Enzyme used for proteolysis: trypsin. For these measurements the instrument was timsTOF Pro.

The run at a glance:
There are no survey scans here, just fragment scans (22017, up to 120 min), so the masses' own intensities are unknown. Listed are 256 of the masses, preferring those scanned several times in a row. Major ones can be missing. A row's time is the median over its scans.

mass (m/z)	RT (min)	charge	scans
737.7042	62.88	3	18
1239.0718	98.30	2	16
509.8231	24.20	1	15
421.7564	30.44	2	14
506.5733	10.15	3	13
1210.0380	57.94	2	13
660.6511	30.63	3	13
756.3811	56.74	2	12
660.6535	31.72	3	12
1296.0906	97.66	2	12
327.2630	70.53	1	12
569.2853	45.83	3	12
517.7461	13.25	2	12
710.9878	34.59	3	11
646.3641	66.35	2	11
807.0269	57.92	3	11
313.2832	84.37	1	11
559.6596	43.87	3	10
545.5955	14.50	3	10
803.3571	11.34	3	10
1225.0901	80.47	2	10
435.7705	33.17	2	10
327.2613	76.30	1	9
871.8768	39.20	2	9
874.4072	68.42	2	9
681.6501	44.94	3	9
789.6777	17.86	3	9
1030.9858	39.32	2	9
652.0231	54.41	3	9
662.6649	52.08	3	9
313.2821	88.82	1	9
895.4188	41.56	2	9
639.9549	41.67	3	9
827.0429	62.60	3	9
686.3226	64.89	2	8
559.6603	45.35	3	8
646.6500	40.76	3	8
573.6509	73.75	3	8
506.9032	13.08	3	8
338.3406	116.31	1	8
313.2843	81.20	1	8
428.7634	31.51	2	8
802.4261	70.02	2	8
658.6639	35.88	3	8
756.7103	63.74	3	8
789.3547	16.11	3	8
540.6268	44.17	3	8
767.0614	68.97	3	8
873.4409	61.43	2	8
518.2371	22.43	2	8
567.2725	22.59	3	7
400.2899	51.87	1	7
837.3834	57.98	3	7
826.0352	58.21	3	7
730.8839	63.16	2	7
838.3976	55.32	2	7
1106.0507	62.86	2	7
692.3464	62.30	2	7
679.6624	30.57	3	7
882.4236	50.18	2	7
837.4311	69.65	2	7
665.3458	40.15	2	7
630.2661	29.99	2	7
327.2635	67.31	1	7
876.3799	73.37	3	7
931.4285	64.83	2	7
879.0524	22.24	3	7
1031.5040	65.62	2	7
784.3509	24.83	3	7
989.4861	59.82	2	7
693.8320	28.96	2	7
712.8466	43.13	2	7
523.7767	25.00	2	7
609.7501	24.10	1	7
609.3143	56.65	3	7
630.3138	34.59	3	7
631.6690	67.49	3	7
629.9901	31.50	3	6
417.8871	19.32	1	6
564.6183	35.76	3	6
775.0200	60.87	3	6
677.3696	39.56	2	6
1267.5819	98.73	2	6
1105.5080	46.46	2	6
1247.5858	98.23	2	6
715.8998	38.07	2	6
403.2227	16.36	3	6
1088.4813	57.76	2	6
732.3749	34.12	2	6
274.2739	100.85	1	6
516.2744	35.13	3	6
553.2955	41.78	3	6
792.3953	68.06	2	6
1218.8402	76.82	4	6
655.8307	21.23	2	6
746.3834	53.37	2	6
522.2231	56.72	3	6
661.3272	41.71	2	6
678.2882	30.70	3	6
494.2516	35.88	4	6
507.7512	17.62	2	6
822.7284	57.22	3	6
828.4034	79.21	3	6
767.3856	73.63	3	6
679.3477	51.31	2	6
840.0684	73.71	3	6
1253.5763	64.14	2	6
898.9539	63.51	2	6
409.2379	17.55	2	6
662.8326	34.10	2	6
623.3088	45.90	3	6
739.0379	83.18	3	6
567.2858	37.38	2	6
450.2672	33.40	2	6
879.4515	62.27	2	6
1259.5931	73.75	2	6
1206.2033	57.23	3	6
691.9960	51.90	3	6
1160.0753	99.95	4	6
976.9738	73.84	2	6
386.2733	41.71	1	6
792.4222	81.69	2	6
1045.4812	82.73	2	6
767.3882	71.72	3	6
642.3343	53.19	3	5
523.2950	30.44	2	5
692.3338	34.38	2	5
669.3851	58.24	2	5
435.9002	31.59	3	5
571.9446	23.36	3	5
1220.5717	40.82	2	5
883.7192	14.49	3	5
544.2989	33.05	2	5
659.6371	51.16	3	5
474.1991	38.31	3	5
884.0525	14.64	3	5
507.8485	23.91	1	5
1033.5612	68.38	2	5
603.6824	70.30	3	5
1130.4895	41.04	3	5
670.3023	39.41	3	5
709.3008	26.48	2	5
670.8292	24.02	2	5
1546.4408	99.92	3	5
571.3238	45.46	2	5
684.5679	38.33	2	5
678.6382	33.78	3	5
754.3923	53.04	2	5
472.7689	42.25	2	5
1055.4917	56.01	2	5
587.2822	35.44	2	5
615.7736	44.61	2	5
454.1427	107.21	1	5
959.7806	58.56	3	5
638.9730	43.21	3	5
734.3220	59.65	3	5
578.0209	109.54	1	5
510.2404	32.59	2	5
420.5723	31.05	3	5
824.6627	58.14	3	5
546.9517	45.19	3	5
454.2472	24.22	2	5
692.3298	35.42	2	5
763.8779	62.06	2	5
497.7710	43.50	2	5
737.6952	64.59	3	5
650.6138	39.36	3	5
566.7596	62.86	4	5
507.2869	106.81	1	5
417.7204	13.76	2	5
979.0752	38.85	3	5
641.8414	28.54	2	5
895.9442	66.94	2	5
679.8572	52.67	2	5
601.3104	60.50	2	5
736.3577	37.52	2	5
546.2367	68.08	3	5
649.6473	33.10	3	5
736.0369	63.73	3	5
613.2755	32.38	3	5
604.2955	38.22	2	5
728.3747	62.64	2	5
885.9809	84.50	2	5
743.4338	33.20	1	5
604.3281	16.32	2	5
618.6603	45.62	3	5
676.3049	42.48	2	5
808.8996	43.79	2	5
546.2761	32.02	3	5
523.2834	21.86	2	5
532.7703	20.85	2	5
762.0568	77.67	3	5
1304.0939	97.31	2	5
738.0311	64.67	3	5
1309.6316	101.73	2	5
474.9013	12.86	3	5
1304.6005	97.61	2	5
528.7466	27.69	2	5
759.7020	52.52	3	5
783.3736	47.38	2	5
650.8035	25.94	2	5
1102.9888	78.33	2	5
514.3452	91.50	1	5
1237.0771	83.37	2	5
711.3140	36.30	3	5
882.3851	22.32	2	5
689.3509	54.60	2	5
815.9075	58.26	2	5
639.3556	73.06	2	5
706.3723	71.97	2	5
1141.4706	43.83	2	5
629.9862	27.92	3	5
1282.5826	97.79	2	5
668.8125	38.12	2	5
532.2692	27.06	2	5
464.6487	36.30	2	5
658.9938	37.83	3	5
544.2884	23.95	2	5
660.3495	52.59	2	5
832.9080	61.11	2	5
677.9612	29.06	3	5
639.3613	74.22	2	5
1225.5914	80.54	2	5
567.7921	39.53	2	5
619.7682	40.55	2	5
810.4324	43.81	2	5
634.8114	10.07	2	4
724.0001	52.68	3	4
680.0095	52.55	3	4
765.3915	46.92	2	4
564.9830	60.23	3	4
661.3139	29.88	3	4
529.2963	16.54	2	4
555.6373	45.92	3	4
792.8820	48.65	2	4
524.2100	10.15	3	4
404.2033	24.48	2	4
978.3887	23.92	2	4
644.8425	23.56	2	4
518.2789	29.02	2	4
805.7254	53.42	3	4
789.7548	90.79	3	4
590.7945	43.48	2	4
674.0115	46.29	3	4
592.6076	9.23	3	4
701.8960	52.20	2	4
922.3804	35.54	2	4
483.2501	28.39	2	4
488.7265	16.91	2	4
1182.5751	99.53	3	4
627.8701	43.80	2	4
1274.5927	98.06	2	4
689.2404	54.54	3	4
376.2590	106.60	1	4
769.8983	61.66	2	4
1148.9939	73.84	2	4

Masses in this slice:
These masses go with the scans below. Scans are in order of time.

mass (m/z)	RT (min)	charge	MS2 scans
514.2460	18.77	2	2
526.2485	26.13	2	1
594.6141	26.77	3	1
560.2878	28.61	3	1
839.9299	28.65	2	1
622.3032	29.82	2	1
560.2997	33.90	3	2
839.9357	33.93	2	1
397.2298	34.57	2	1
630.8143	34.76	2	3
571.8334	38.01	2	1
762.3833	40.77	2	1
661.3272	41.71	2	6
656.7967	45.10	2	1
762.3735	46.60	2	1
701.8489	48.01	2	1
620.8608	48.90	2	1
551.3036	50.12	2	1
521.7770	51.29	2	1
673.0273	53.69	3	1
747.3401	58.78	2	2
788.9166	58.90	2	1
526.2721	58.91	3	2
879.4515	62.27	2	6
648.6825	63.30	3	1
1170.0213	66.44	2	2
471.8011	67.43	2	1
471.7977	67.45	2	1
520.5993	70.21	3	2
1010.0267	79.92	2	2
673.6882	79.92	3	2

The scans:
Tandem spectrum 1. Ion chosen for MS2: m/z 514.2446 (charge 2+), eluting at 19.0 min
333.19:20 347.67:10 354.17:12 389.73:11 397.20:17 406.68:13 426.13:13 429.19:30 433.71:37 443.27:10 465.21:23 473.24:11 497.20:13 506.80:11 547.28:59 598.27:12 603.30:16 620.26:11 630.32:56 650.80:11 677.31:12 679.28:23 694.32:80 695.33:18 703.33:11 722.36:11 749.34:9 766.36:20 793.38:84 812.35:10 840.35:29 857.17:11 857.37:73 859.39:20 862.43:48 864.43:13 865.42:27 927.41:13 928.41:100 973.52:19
Peak annotations: 928.41 [y8], 793.38 [y7-CH4SO], 694.32 [y6], 857.37 [y7], 547.28 [y5], 630.32 [y6-CH4SO], 429.19 [y7++], 840.35 [y7-NH3], 333.19 [y3], 426.13 [internal YM(ox)D]
Likeliest peptide: VAYM(ox)DVSAR
Confidence: 99%

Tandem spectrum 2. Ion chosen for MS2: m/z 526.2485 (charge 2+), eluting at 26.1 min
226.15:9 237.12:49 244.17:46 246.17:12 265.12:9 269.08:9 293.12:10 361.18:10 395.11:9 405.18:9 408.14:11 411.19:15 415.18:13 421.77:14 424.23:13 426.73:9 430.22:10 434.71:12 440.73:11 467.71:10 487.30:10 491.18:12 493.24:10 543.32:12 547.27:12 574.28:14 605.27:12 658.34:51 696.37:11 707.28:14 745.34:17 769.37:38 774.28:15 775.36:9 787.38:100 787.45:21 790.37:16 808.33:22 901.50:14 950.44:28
Peak annotations: 787.38 [y7], 658.34 [y6], 237.12 [a2], 244.17 [y2], 769.37 [y7-H2O], 950.44 [y8], 808.33 [b7], 415.18 [internal DLAD], 491.18 [b4-H2O], 543.32 [y5], 430.22 [y4], 226.15 [y2-H2O], 265.12 [b2]
Likeliest peptide: TYEDLADPK
Confidence: 99%

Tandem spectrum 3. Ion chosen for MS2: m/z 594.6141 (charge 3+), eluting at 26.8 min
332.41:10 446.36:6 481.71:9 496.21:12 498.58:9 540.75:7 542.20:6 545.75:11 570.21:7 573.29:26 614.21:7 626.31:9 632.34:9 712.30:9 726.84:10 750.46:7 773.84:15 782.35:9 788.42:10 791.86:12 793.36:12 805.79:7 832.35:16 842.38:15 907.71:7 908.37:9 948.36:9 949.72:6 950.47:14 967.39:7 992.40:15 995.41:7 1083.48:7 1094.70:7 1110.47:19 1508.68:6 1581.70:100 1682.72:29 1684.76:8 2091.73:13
Peak annotations: 1581.70 [y13], 573.29 [y5], 832.35 [b7], 545.75 [b9-H2O++], 726.84 [y12++], 782.35 [y13-H2O++], 995.41 [b8]
Likeliest peptide: VTEDSHYYLTPSQNK
Confidence: 90%

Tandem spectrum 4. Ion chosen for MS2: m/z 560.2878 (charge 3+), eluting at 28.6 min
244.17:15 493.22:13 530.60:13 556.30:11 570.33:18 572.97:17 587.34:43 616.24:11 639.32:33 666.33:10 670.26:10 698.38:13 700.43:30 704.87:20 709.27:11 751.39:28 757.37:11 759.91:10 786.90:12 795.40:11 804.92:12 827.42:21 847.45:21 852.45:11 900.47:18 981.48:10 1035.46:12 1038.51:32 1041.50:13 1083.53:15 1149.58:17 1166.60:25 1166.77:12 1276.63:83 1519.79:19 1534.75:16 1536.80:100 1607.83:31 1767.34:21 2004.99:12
Peak annotations: 1536.80 [y13], 1276.63 [y11-H2O], 639.32 [y11-NH3++], 1038.51 [y9], 1607.83 [y14], 751.39 [y6], 1166.60 [y10], 827.42 [b8], 1519.79 [y13-NH3], 570.33 [y5-H2O], 1149.58 [y10-NH3], 698.38 [b7], 795.40 [y14-H2O++], 852.45 [y7], 981.48 [y8]
Likeliest peptide: AAELQKGETYQEALK
Confidence: 99%

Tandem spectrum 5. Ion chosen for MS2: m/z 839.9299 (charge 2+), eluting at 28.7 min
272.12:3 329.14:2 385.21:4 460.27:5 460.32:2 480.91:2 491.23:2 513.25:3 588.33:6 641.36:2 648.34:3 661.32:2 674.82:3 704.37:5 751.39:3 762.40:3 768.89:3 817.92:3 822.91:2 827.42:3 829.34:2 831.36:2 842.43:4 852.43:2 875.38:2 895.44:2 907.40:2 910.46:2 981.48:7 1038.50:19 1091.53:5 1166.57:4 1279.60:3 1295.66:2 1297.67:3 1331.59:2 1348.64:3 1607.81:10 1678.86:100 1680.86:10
Same neutral mass as scan 4, in a different charge state and at about the same time. Recurring here: scan 4's b8, y6, y8, y9 and y14.
Peak annotations: 1678.86 [precursor], 1038.50 [y9], 1607.81 [y14], 981.48 [y8], 588.33 [y5], 1091.53 [b10], 704.37 [y12++], 460.27 [y4], 385.21 [b4], 674.82 [b12++], 1348.64 [b12], 768.89 [y13++], 272.12 [b3], 751.39 [y6], 827.42 [b8], 641.36 [b6], 852.43 [y7], 329.14 [internal QEA], 1331.59 [b12-NH3], 910.46 [b9-H2O]
Likeliest peptide: AAELQKGETYQEALK
Confidence: 99%

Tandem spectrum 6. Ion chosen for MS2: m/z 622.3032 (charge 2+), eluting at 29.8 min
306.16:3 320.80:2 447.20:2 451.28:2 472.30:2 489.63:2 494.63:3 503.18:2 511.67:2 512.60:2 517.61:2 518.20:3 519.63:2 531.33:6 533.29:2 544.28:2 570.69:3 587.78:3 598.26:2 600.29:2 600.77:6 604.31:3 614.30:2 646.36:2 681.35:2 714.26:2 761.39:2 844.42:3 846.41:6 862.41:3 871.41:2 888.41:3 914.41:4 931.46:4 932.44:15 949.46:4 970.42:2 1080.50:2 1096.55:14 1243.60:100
Peak annotations: 1243.60 [precursor], 932.44 [y8-NH3], 1096.55 [y9], 531.33 [y4], 949.46 [y8], 931.46 [y8-H2O], 844.42 [y7-H2O], 646.36 [y5], 761.39 [y6], 598.26 [b5]
Likeliest peptide: FFSTDDVRTR
Confidence: 99%

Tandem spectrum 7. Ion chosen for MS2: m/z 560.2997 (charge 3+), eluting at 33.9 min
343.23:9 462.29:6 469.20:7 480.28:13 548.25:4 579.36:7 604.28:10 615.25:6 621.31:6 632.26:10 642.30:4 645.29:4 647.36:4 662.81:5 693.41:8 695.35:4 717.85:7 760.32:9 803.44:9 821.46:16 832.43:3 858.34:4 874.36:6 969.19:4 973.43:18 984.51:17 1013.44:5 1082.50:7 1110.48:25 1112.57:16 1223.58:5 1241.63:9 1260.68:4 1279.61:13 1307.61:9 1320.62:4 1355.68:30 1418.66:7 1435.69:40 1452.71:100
Peak annotations: 1452.71 [y12], 1435.69 [y12-NH3], 1355.68 [y11], 984.51 [y8], 821.46 [y7], 1112.57 [y9], 632.26 [internal PNEQY], 343.23 [y3], 1241.63 [y10], 760.32 [internal PNEQYQ], 693.41 [y6], 579.36 [y5], 469.20 [internal PNEQ], 717.85 [y12-H2O++], 1082.50 [b9-H2O], 621.31 [y10++]
Likeliest peptide: LLPNEQYQNVHPVK
Confidence: 99%

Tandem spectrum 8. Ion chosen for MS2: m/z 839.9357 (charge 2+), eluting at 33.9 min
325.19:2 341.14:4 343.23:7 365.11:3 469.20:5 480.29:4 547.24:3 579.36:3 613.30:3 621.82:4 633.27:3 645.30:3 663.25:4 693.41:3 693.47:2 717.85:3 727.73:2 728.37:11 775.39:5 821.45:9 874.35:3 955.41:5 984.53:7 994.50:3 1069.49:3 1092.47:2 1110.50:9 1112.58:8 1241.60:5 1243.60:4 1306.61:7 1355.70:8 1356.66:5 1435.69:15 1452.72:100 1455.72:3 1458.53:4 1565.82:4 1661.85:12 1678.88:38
Same neutral mass as scan 7, at another charge and at about the same time. The peaks in common include that scan's y3, y5, y6, y7, y8, y9, y11 and y12.
Peak annotations: 1452.72 [y12], 1678.88 [precursor], 1435.69 [y12-NH3], 821.45 [y7], 1355.70 [y11], 1112.58 [y9], 343.23 [y3], 984.53 [y8], 469.20 [internal PNEQ], 341.14 [internal PNE], 1565.82 [y13], 480.29 [y4], 579.36 [y5], 717.85 [y12-H2O++], 693.41 [y6], 325.19 [internal LPN]
Likeliest peptide: LLPNEQYQNVHPVK
Confidence: 99%

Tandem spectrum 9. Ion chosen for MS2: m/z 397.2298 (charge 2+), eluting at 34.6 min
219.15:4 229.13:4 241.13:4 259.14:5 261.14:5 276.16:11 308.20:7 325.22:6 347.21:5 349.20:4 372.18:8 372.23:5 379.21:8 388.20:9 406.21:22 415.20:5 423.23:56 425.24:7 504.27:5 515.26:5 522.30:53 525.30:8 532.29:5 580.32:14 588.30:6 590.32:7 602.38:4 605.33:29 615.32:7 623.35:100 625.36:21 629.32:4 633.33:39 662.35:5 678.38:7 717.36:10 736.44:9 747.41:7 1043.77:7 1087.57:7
Peak annotations: 623.35 [y5], 423.23 [y3], 522.30 [y4], 605.33 [y5-H2O], 406.21 [y3-NH3], 276.16 [y2], 736.44 [y6], 259.14 [y2-NH3]
Likeliest peptide: GLTVFTR
Confidence: 99%

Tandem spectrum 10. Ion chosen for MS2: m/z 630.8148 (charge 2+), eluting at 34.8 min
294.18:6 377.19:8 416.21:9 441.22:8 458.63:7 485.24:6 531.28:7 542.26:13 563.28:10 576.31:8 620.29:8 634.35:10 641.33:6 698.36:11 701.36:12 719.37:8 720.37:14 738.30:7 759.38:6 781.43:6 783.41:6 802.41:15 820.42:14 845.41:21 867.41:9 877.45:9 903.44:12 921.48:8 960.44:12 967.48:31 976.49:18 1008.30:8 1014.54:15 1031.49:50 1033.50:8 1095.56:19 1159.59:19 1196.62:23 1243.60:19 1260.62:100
Peak annotations: no assignments
Likeliest peptide: unassigned

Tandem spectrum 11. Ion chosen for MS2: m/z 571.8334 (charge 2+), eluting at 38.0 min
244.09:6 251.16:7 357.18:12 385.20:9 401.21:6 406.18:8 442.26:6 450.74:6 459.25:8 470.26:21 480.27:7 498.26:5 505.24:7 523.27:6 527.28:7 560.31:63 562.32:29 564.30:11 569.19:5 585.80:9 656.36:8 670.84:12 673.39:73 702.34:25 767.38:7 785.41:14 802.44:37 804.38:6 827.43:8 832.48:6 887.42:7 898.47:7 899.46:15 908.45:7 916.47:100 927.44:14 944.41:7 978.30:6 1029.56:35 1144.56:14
Peak annotations: 916.47 [y8], 673.39 [y6], 560.31 [y5], 802.44 [y7], 1029.56 [y9], 470.26 [b4], 899.46 [y8-NH3], 785.41 [y7-NH3], 357.18 [internal INE], 898.47 [y8-H2O], 442.26 [a4]
Likeliest peptide: IINEIAQVSR
Confidence: 99%

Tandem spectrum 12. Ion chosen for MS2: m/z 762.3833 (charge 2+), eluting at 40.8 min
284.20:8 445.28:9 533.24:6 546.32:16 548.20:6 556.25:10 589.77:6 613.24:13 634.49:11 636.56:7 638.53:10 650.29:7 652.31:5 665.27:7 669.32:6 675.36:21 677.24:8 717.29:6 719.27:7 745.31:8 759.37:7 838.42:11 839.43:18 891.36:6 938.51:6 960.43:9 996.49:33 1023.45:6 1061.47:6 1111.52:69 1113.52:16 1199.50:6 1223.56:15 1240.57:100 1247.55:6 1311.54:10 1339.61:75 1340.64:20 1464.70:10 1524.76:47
Peak annotations: 1240.57 [y11], 1339.61 [y12], 1111.52 [y10], 996.49 [y9], 675.36 [y6], 546.32 [y5], 1223.56 [y11-NH3], 838.42 [y7], 556.25 [y10++], 960.43 [b9-H2O], 445.28 [y4], 284.20 [b3], 1061.47 [b10-H2O]
Likeliest peptide: AIVEDGTYETINAK
Confidence: 99%

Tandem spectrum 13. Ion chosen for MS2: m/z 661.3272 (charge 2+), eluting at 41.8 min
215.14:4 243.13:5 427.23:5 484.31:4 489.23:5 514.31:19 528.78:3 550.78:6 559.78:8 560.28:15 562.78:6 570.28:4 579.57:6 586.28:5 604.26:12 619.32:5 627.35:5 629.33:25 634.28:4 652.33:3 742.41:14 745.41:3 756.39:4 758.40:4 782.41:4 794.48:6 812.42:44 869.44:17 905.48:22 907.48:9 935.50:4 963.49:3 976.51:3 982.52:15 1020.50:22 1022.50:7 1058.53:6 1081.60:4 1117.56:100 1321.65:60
Peak annotations: 1117.56 [y10], 1321.65 [precursor], 629.33 [y6], 905.48 [y8], 1020.50 [y9], 514.31 [y5], 742.41 [y7], 604.26 [internal PDYLD], 489.23 [internal PDYL]
Likeliest peptide: GFPDYLDGGKPR
Confidence: 99%

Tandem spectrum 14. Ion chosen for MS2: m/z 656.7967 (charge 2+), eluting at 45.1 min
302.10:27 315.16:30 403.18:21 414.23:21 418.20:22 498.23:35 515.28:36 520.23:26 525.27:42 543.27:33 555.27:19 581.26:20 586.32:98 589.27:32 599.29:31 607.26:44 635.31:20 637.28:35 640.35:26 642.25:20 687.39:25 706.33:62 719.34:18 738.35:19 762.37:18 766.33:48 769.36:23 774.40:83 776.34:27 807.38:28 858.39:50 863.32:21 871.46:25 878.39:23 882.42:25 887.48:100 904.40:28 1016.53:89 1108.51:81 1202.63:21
Peak annotations: 1108.51 [b11], 706.33 [b7], 607.26 [y6], 525.27 [b6-H2O], 515.28 [a6], 543.27 [b6], 315.16 [b4], 302.10 [y3-H2O], 520.23 [y5], 414.23 [b5]
Likeliest peptide: ASVGVEYSTVDAD
Confidence: 99%

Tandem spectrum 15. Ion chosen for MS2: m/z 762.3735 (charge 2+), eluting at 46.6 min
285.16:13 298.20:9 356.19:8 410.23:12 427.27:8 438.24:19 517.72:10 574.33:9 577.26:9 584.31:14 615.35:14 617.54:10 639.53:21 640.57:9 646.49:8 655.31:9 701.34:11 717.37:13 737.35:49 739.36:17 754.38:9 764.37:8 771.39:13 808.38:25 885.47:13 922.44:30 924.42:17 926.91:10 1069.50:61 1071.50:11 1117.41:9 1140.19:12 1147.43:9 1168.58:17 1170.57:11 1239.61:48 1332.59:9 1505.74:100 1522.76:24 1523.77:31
Peak annotations: 1069.50 [y9], 737.35 [y6], 1239.61 [y11], 922.44 [y8], 808.38 [y7], 438.24 [b5-NH3], 1168.58 [y10], 584.31 [b6-H2O], 285.16 [b3], 1332.59 [b13-NH3], 356.19 [b4]
Likeliest peptide: QGVAVFNAPYSNTR
Confidence: 90%

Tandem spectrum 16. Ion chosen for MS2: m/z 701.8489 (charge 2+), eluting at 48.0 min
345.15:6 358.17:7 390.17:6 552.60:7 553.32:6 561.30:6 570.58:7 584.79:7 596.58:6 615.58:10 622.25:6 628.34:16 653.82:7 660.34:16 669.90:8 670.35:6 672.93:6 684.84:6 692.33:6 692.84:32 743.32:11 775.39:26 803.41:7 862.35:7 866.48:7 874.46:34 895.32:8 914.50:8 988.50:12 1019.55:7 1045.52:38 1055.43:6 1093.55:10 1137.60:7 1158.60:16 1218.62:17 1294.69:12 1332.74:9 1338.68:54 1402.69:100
Peak annotations: 1402.69 [precursor], 1045.52 [y10], 874.46 [y8], 692.84 [precursor-H2O++], 775.39 [y7], 1158.60 [y11], 628.34 [y12++], 988.50 [y9], 743.32 [b7], 358.17 [b3], 561.30 [y5]
Likeliest peptide: M(ox)PIGNVDVSIDAR
Confidence: 99%

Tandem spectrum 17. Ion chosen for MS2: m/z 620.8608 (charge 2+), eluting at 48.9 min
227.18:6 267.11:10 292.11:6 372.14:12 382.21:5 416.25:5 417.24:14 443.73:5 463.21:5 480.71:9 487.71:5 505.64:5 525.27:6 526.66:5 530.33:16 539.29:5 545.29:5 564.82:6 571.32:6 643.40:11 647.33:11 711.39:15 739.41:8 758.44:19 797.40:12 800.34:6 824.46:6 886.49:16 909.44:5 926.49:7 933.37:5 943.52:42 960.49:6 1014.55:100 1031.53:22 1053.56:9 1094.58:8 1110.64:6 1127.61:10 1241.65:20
Peak annotations: 1014.55 [y10], 943.52 [y9], 758.44 [y7], 886.49 [y8], 530.33 [y5], 417.24 [y4], 926.49 [y9-NH3], 227.18 [b2]
Likeliest peptide: ILAGQDLIAQAK
Confidence: 99%

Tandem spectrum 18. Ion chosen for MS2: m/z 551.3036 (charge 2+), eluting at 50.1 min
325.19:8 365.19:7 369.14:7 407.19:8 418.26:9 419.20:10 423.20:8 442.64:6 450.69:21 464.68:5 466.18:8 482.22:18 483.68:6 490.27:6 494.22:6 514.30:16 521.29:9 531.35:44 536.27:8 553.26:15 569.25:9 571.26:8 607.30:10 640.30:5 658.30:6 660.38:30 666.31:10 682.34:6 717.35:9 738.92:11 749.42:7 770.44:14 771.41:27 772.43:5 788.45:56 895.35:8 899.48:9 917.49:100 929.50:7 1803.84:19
Peak annotations: 917.49 [y8], 788.45 [y7], 531.35 [y5], 660.38 [y6], 771.41 [y7-NH3], 553.26 [b5-H2O], 770.44 [y7-H2O], 418.26 [y4], 899.48 [y8-H2O], 571.26 [b5]
Likeliest peptide: ALEQELASLK
Confidence: 99%

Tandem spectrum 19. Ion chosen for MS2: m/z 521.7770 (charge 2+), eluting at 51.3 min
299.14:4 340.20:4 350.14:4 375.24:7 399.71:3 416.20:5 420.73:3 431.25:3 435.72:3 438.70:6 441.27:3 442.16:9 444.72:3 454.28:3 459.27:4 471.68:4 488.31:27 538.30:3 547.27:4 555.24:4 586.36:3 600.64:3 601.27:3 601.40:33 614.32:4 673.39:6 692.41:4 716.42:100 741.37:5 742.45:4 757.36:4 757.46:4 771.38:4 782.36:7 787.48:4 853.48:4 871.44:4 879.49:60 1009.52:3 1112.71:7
Peak annotations: 716.42 [y6], 879.49 [y7], 601.40 [y5], 488.31 [y4], 442.16 [b3], 375.24 [y3], 299.14 [a2], 555.24 [b4], 431.25 [y7-H2O++], 441.27 [internal DLLV]
Likeliest peptide: YYDLLVTR
Confidence: 99%

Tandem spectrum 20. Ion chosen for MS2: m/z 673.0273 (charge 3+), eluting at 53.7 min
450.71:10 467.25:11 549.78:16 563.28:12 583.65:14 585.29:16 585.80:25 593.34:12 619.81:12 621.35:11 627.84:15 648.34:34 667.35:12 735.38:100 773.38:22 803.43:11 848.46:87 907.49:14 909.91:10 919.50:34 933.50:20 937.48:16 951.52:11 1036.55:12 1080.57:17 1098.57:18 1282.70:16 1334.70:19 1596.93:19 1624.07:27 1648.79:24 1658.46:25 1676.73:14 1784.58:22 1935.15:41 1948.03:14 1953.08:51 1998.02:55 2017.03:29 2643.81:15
Peak annotations: 735.38 [y6], 848.46 [y7], 648.34 [y5], 919.50 [y8], 2017.03 [precursor], 1648.79 [y15], 933.50 [b10-H2O], 1098.57 [b11], 1080.57 [b11-H2O], 585.29 [b12++], 1282.70 [b13], 549.78 [b11++], 593.34 [b6], 667.35 [precursor-NH3+++], 467.25 [b10-H2O++], 951.52 [b10]
Likeliest peptide: VGVLHSLSGTM(ox)AISE(cam)TTLK
Confidence: 35%

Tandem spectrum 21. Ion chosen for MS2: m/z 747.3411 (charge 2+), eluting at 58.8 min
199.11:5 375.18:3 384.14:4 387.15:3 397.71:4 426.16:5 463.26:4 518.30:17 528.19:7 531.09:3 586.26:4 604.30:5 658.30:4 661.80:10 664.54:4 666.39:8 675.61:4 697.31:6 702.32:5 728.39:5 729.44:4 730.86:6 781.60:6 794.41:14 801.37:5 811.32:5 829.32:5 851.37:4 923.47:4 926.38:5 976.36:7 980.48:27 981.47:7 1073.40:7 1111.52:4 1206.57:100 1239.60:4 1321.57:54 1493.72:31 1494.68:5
Peak annotations: 1206.57 [y10], 1321.57 [y11], 980.48 [y8], 518.30 [y4], 794.41 [y6], 976.36 [b9], 811.32 [b8-H2O], 829.32 [b8], 923.47 [y7], 397.71 [y6++]
Likeliest peptide: TADPEGEEFPVFR
Confidence: 99%

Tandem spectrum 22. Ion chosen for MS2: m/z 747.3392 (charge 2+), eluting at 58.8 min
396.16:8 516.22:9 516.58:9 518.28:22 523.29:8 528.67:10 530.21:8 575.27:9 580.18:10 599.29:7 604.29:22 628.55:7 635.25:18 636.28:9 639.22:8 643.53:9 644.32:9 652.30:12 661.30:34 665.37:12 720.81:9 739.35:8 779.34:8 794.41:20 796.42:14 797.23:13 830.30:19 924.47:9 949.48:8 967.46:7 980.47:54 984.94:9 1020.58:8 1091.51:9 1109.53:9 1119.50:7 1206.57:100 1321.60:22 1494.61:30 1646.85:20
Same precursor as scan 21 and at about the same time. Shared peaks include that scan's y6, y8 and y10.
Peak annotations: 1206.57 [y10], 980.47 [y8], 661.30 [y11++], 1321.60 [y11], 794.41 [y6], 665.37 [y5], 652.30 [y11-H2O++], 1109.53 [y9], 1091.51 [y9-H2O]
Likeliest peptide: TADPEGEEFPVFR
Confidence: 99%

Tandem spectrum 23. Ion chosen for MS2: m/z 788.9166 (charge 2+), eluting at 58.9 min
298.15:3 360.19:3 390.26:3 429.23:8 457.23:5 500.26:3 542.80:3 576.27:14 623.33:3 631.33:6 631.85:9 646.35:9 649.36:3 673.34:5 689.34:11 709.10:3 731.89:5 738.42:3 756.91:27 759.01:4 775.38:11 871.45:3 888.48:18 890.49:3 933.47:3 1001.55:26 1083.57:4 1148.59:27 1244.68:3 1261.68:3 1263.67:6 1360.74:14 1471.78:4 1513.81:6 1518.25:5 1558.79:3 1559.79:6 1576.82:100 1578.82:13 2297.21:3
Peak annotations: 1576.82 [precursor], 1148.59 [y9], 756.91 [precursor-CH4SO++], 1001.55 [y8], 888.48 [y7], 1360.74 [y11], 576.27 [b5], 775.38 [y6], 689.34 [b6], 646.35 [y5], 429.23 [b4], 631.33 [y10++], 1261.68 [y10], 871.45 [y7-NH3], 360.19 [internal VLM(ox)]
Likeliest peptide: DTVLM(ox)LIEEQNKK
Confidence: 99%

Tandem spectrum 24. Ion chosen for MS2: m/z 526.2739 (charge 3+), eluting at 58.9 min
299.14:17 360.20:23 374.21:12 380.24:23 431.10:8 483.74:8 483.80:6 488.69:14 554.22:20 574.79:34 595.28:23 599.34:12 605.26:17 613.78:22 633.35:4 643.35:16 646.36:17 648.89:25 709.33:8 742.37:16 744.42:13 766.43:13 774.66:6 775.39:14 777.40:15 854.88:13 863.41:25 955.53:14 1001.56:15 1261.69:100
Same neutral mass as scan 23, at another charge and at about the same time. The peaks in common include scan 23's y5, y6, y8 and y10.
Peak annotations: 1261.69 [y10], 574.79 [y9++], 646.36 [y5], 1001.56 [y8], 775.39 [y6]
Likeliest peptide: DTVLM(ox)LIEEQNKK
Confidence: 90%

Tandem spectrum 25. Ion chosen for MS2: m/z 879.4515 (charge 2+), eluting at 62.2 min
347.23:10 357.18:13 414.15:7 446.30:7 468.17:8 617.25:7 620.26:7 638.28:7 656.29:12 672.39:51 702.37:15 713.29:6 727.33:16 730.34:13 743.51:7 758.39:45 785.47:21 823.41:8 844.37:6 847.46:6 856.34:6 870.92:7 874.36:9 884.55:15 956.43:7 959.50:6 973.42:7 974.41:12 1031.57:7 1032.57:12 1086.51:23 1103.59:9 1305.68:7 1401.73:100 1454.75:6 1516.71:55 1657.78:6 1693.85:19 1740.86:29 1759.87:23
Peak annotations: 1401.73 [y13], 672.39 [y6], 758.39 [y14++], 1086.51 [b10], 785.47 [y7], 727.33 [b7], 884.55 [y8], 357.18 [b3], 656.29 [b6], 347.23 [y3], 874.36 [b8], 1031.57 [y9], 973.42 [b9], 638.28 [b6-H2O], 446.30 [y4], 847.46 [precursor-CH4SO++], 856.34 [b8-H2O]
Likeliest peptide: LENPSDAM(ox)VLPEVISK
Confidence: 99%

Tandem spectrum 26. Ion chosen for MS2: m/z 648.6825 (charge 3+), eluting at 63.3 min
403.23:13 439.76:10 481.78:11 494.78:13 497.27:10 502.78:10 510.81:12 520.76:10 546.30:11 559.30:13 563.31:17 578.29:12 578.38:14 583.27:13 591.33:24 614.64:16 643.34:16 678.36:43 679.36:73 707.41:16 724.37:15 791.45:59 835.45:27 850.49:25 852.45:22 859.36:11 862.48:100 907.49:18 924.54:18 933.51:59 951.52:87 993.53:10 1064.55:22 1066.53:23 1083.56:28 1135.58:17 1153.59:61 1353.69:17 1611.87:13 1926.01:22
Peak annotations: 862.48 [y8], 951.52 [b10], 1153.59 [b12], 933.51 [b10-H2O], 791.45 [y7], 678.36 [y6], 850.49 [b9], 591.33 [y5], 1064.55 [b11-H2O], 1135.58 [b12-H2O], 1353.69 [b14], 993.53 [y9], 497.27 [y9++]
Likeliest peptide: VGVLHSLSGTMAISETTLK
Confidence: 90%

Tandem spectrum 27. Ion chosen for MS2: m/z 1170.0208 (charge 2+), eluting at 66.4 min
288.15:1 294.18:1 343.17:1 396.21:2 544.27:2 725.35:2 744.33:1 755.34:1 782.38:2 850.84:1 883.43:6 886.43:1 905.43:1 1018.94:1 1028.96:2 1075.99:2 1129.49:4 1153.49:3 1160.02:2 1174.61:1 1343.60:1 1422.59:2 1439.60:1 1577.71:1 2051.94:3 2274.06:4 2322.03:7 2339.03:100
Peak annotations: no assignments
Likeliest peptide: no reliable match

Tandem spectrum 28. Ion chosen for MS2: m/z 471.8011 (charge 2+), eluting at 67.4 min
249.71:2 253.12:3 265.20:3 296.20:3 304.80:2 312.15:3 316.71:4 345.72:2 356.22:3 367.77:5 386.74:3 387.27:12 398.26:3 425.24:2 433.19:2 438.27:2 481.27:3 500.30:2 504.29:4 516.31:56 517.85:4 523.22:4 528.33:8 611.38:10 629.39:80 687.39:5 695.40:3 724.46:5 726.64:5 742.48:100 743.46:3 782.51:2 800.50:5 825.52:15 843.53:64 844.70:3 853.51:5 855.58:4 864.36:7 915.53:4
Peak annotations: 742.48 [y6], 629.39 [y5], 843.53 [y7], 516.31 [y4], 825.52 [y7-H2O], 387.27 [y3], 611.38 [y5-H2O], 724.46 [y6-H2O], 296.20 [b3-H2O]
Likeliest peptide: VTLLEVLR
Confidence: 99%

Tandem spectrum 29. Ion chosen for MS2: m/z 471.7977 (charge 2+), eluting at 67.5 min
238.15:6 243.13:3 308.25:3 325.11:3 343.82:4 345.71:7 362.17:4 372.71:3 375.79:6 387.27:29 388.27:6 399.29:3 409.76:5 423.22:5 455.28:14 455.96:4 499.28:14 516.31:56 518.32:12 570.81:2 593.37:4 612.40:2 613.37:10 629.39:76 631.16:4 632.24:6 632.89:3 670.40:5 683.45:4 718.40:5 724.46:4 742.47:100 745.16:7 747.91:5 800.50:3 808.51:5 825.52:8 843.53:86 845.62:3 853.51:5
The same precursor as scan 28 and at about the same time. Recurring here: that scan's y3, y4, y5, y6 and y7.
Peak annotations: 742.47 [y6], 843.53 [y7], 629.39 [y5], 516.31 [y4], 387.27 [y3], 499.28 [y4-NH3], 455.28 [internal LLEV], 825.52 [y7-H2O], 724.46 [y6-H2O]
Likeliest peptide: VTLLEVLR
Confidence: 99%

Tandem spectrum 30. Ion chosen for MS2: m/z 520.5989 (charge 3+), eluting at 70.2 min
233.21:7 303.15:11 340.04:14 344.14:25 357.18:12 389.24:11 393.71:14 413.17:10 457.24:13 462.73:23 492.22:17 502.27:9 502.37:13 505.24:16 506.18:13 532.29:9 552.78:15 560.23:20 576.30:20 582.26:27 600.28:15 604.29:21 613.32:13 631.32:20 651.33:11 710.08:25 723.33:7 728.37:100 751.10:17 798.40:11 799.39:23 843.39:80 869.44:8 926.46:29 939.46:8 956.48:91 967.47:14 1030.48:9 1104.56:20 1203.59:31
Peak annotations: 728.37 [y6], 956.48 [y8], 843.39 [y7], 604.29 [b5], 631.32 [y5], 576.30 [a5], 613.32 [y5-H2O], 457.24 [b4], 502.27 [y4], 939.46 [y8-NH3]
Likeliest peptide: IDDLFIDPEAFHK
Confidence: 99%

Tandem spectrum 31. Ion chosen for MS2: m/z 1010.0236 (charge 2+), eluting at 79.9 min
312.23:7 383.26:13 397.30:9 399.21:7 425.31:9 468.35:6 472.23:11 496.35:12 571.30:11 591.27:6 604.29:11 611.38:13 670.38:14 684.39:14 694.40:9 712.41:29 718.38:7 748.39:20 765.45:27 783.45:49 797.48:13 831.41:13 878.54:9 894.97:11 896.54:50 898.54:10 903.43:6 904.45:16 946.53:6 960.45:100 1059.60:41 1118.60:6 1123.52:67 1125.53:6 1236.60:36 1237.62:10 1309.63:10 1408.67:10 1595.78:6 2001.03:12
Peak annotations: 960.45 [y10], 1123.52 [y11], 896.54 [b9], 783.45 [b8], 1059.60 [b10], 1236.60 [y12], 712.41 [b7], 765.45 [b8-H2O], 611.38 [b6], 496.35 [b5], 472.23 [y10-NH3++], 894.97 [y18-H2O++], 604.29 [y6], 1408.67 [y14], 878.54 [b9-H2O], 425.31 [b4], 694.40 [b7-H2O], 312.23 [b3], 468.35 [a5], 903.43 [y9]
Likeliest peptide: VIVLADTALYGADLDEAAAK
Confidence: 99%

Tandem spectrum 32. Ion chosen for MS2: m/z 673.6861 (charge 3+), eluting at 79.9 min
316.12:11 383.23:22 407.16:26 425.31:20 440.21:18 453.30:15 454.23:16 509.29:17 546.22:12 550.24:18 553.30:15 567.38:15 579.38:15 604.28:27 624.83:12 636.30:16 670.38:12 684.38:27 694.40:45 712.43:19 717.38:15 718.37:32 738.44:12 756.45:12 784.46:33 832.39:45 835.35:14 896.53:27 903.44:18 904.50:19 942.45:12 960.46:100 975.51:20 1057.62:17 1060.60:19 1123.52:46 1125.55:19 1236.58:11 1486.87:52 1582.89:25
The same neutral mass as scan 31, in a different charge state and at about the same time. Recurring here: that scan's b4, b7, b9, y6, y9, y10 and y11.
Peak annotations: 960.46 [y10], 1123.52 [y11], 832.39 [y8], 694.40 [b7-H2O], 604.28 [y6], 896.53 [b9], 407.16 [internal YGAD], 425.31 [b4], 712.43 [b7], 903.44 [y9], 717.38 [y7], 942.45 [y10-H2O]
Likeliest peptide: VIVLADTALYGADLDEAAAK
Confidence: 90%

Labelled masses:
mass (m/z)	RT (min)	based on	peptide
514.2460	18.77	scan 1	VAYM(ox)DVSAR
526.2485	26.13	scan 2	TYEDLADPK
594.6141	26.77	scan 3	VTEDSHYYLTPSQNK
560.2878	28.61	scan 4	AAELQKGETYQEALK
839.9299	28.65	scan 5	AAELQKGETYQEALK
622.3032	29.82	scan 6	FFSTDDVRTR
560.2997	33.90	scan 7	LLPNEQYQNVHPVK
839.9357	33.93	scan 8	LLPNEQYQNVHPVK
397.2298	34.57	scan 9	GLTVFTR
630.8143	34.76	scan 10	unknown
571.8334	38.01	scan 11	IINEIAQVSR
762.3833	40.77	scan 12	AIVEDGTYETINAK
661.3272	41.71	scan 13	GFPDYLDGGKPR
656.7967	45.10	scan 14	ASVGVEYSTVDAD
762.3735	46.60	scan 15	QGVAVFNAPYSNTR
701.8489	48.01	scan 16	M(ox)PIGNVDVSIDAR
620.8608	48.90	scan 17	ILAGQDLIAQAK
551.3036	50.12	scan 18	ALEQELASLK
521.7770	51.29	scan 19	YYDLLVTR
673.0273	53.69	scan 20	VGVLHSLSGTM(ox)AISE(cam)TTLK (only a guess)
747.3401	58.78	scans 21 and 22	TADPEGEEFPVFR
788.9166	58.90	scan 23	DTVLM(ox)LIEEQNKK
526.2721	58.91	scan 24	DTVLM(ox)LIEEQNKK
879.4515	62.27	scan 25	LENPSDAM(ox)VLPEVISK
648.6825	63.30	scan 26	VGVLHSLSGTMAISETTLK
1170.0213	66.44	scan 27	unknown
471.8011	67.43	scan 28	VTLLEVLR
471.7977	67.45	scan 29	VTLLEVLR
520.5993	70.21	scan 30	IDDLFIDPEAFHK
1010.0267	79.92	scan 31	VIVLADTALYGADLDEAAAK
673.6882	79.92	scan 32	VIVLADTALYGADLDEAAAK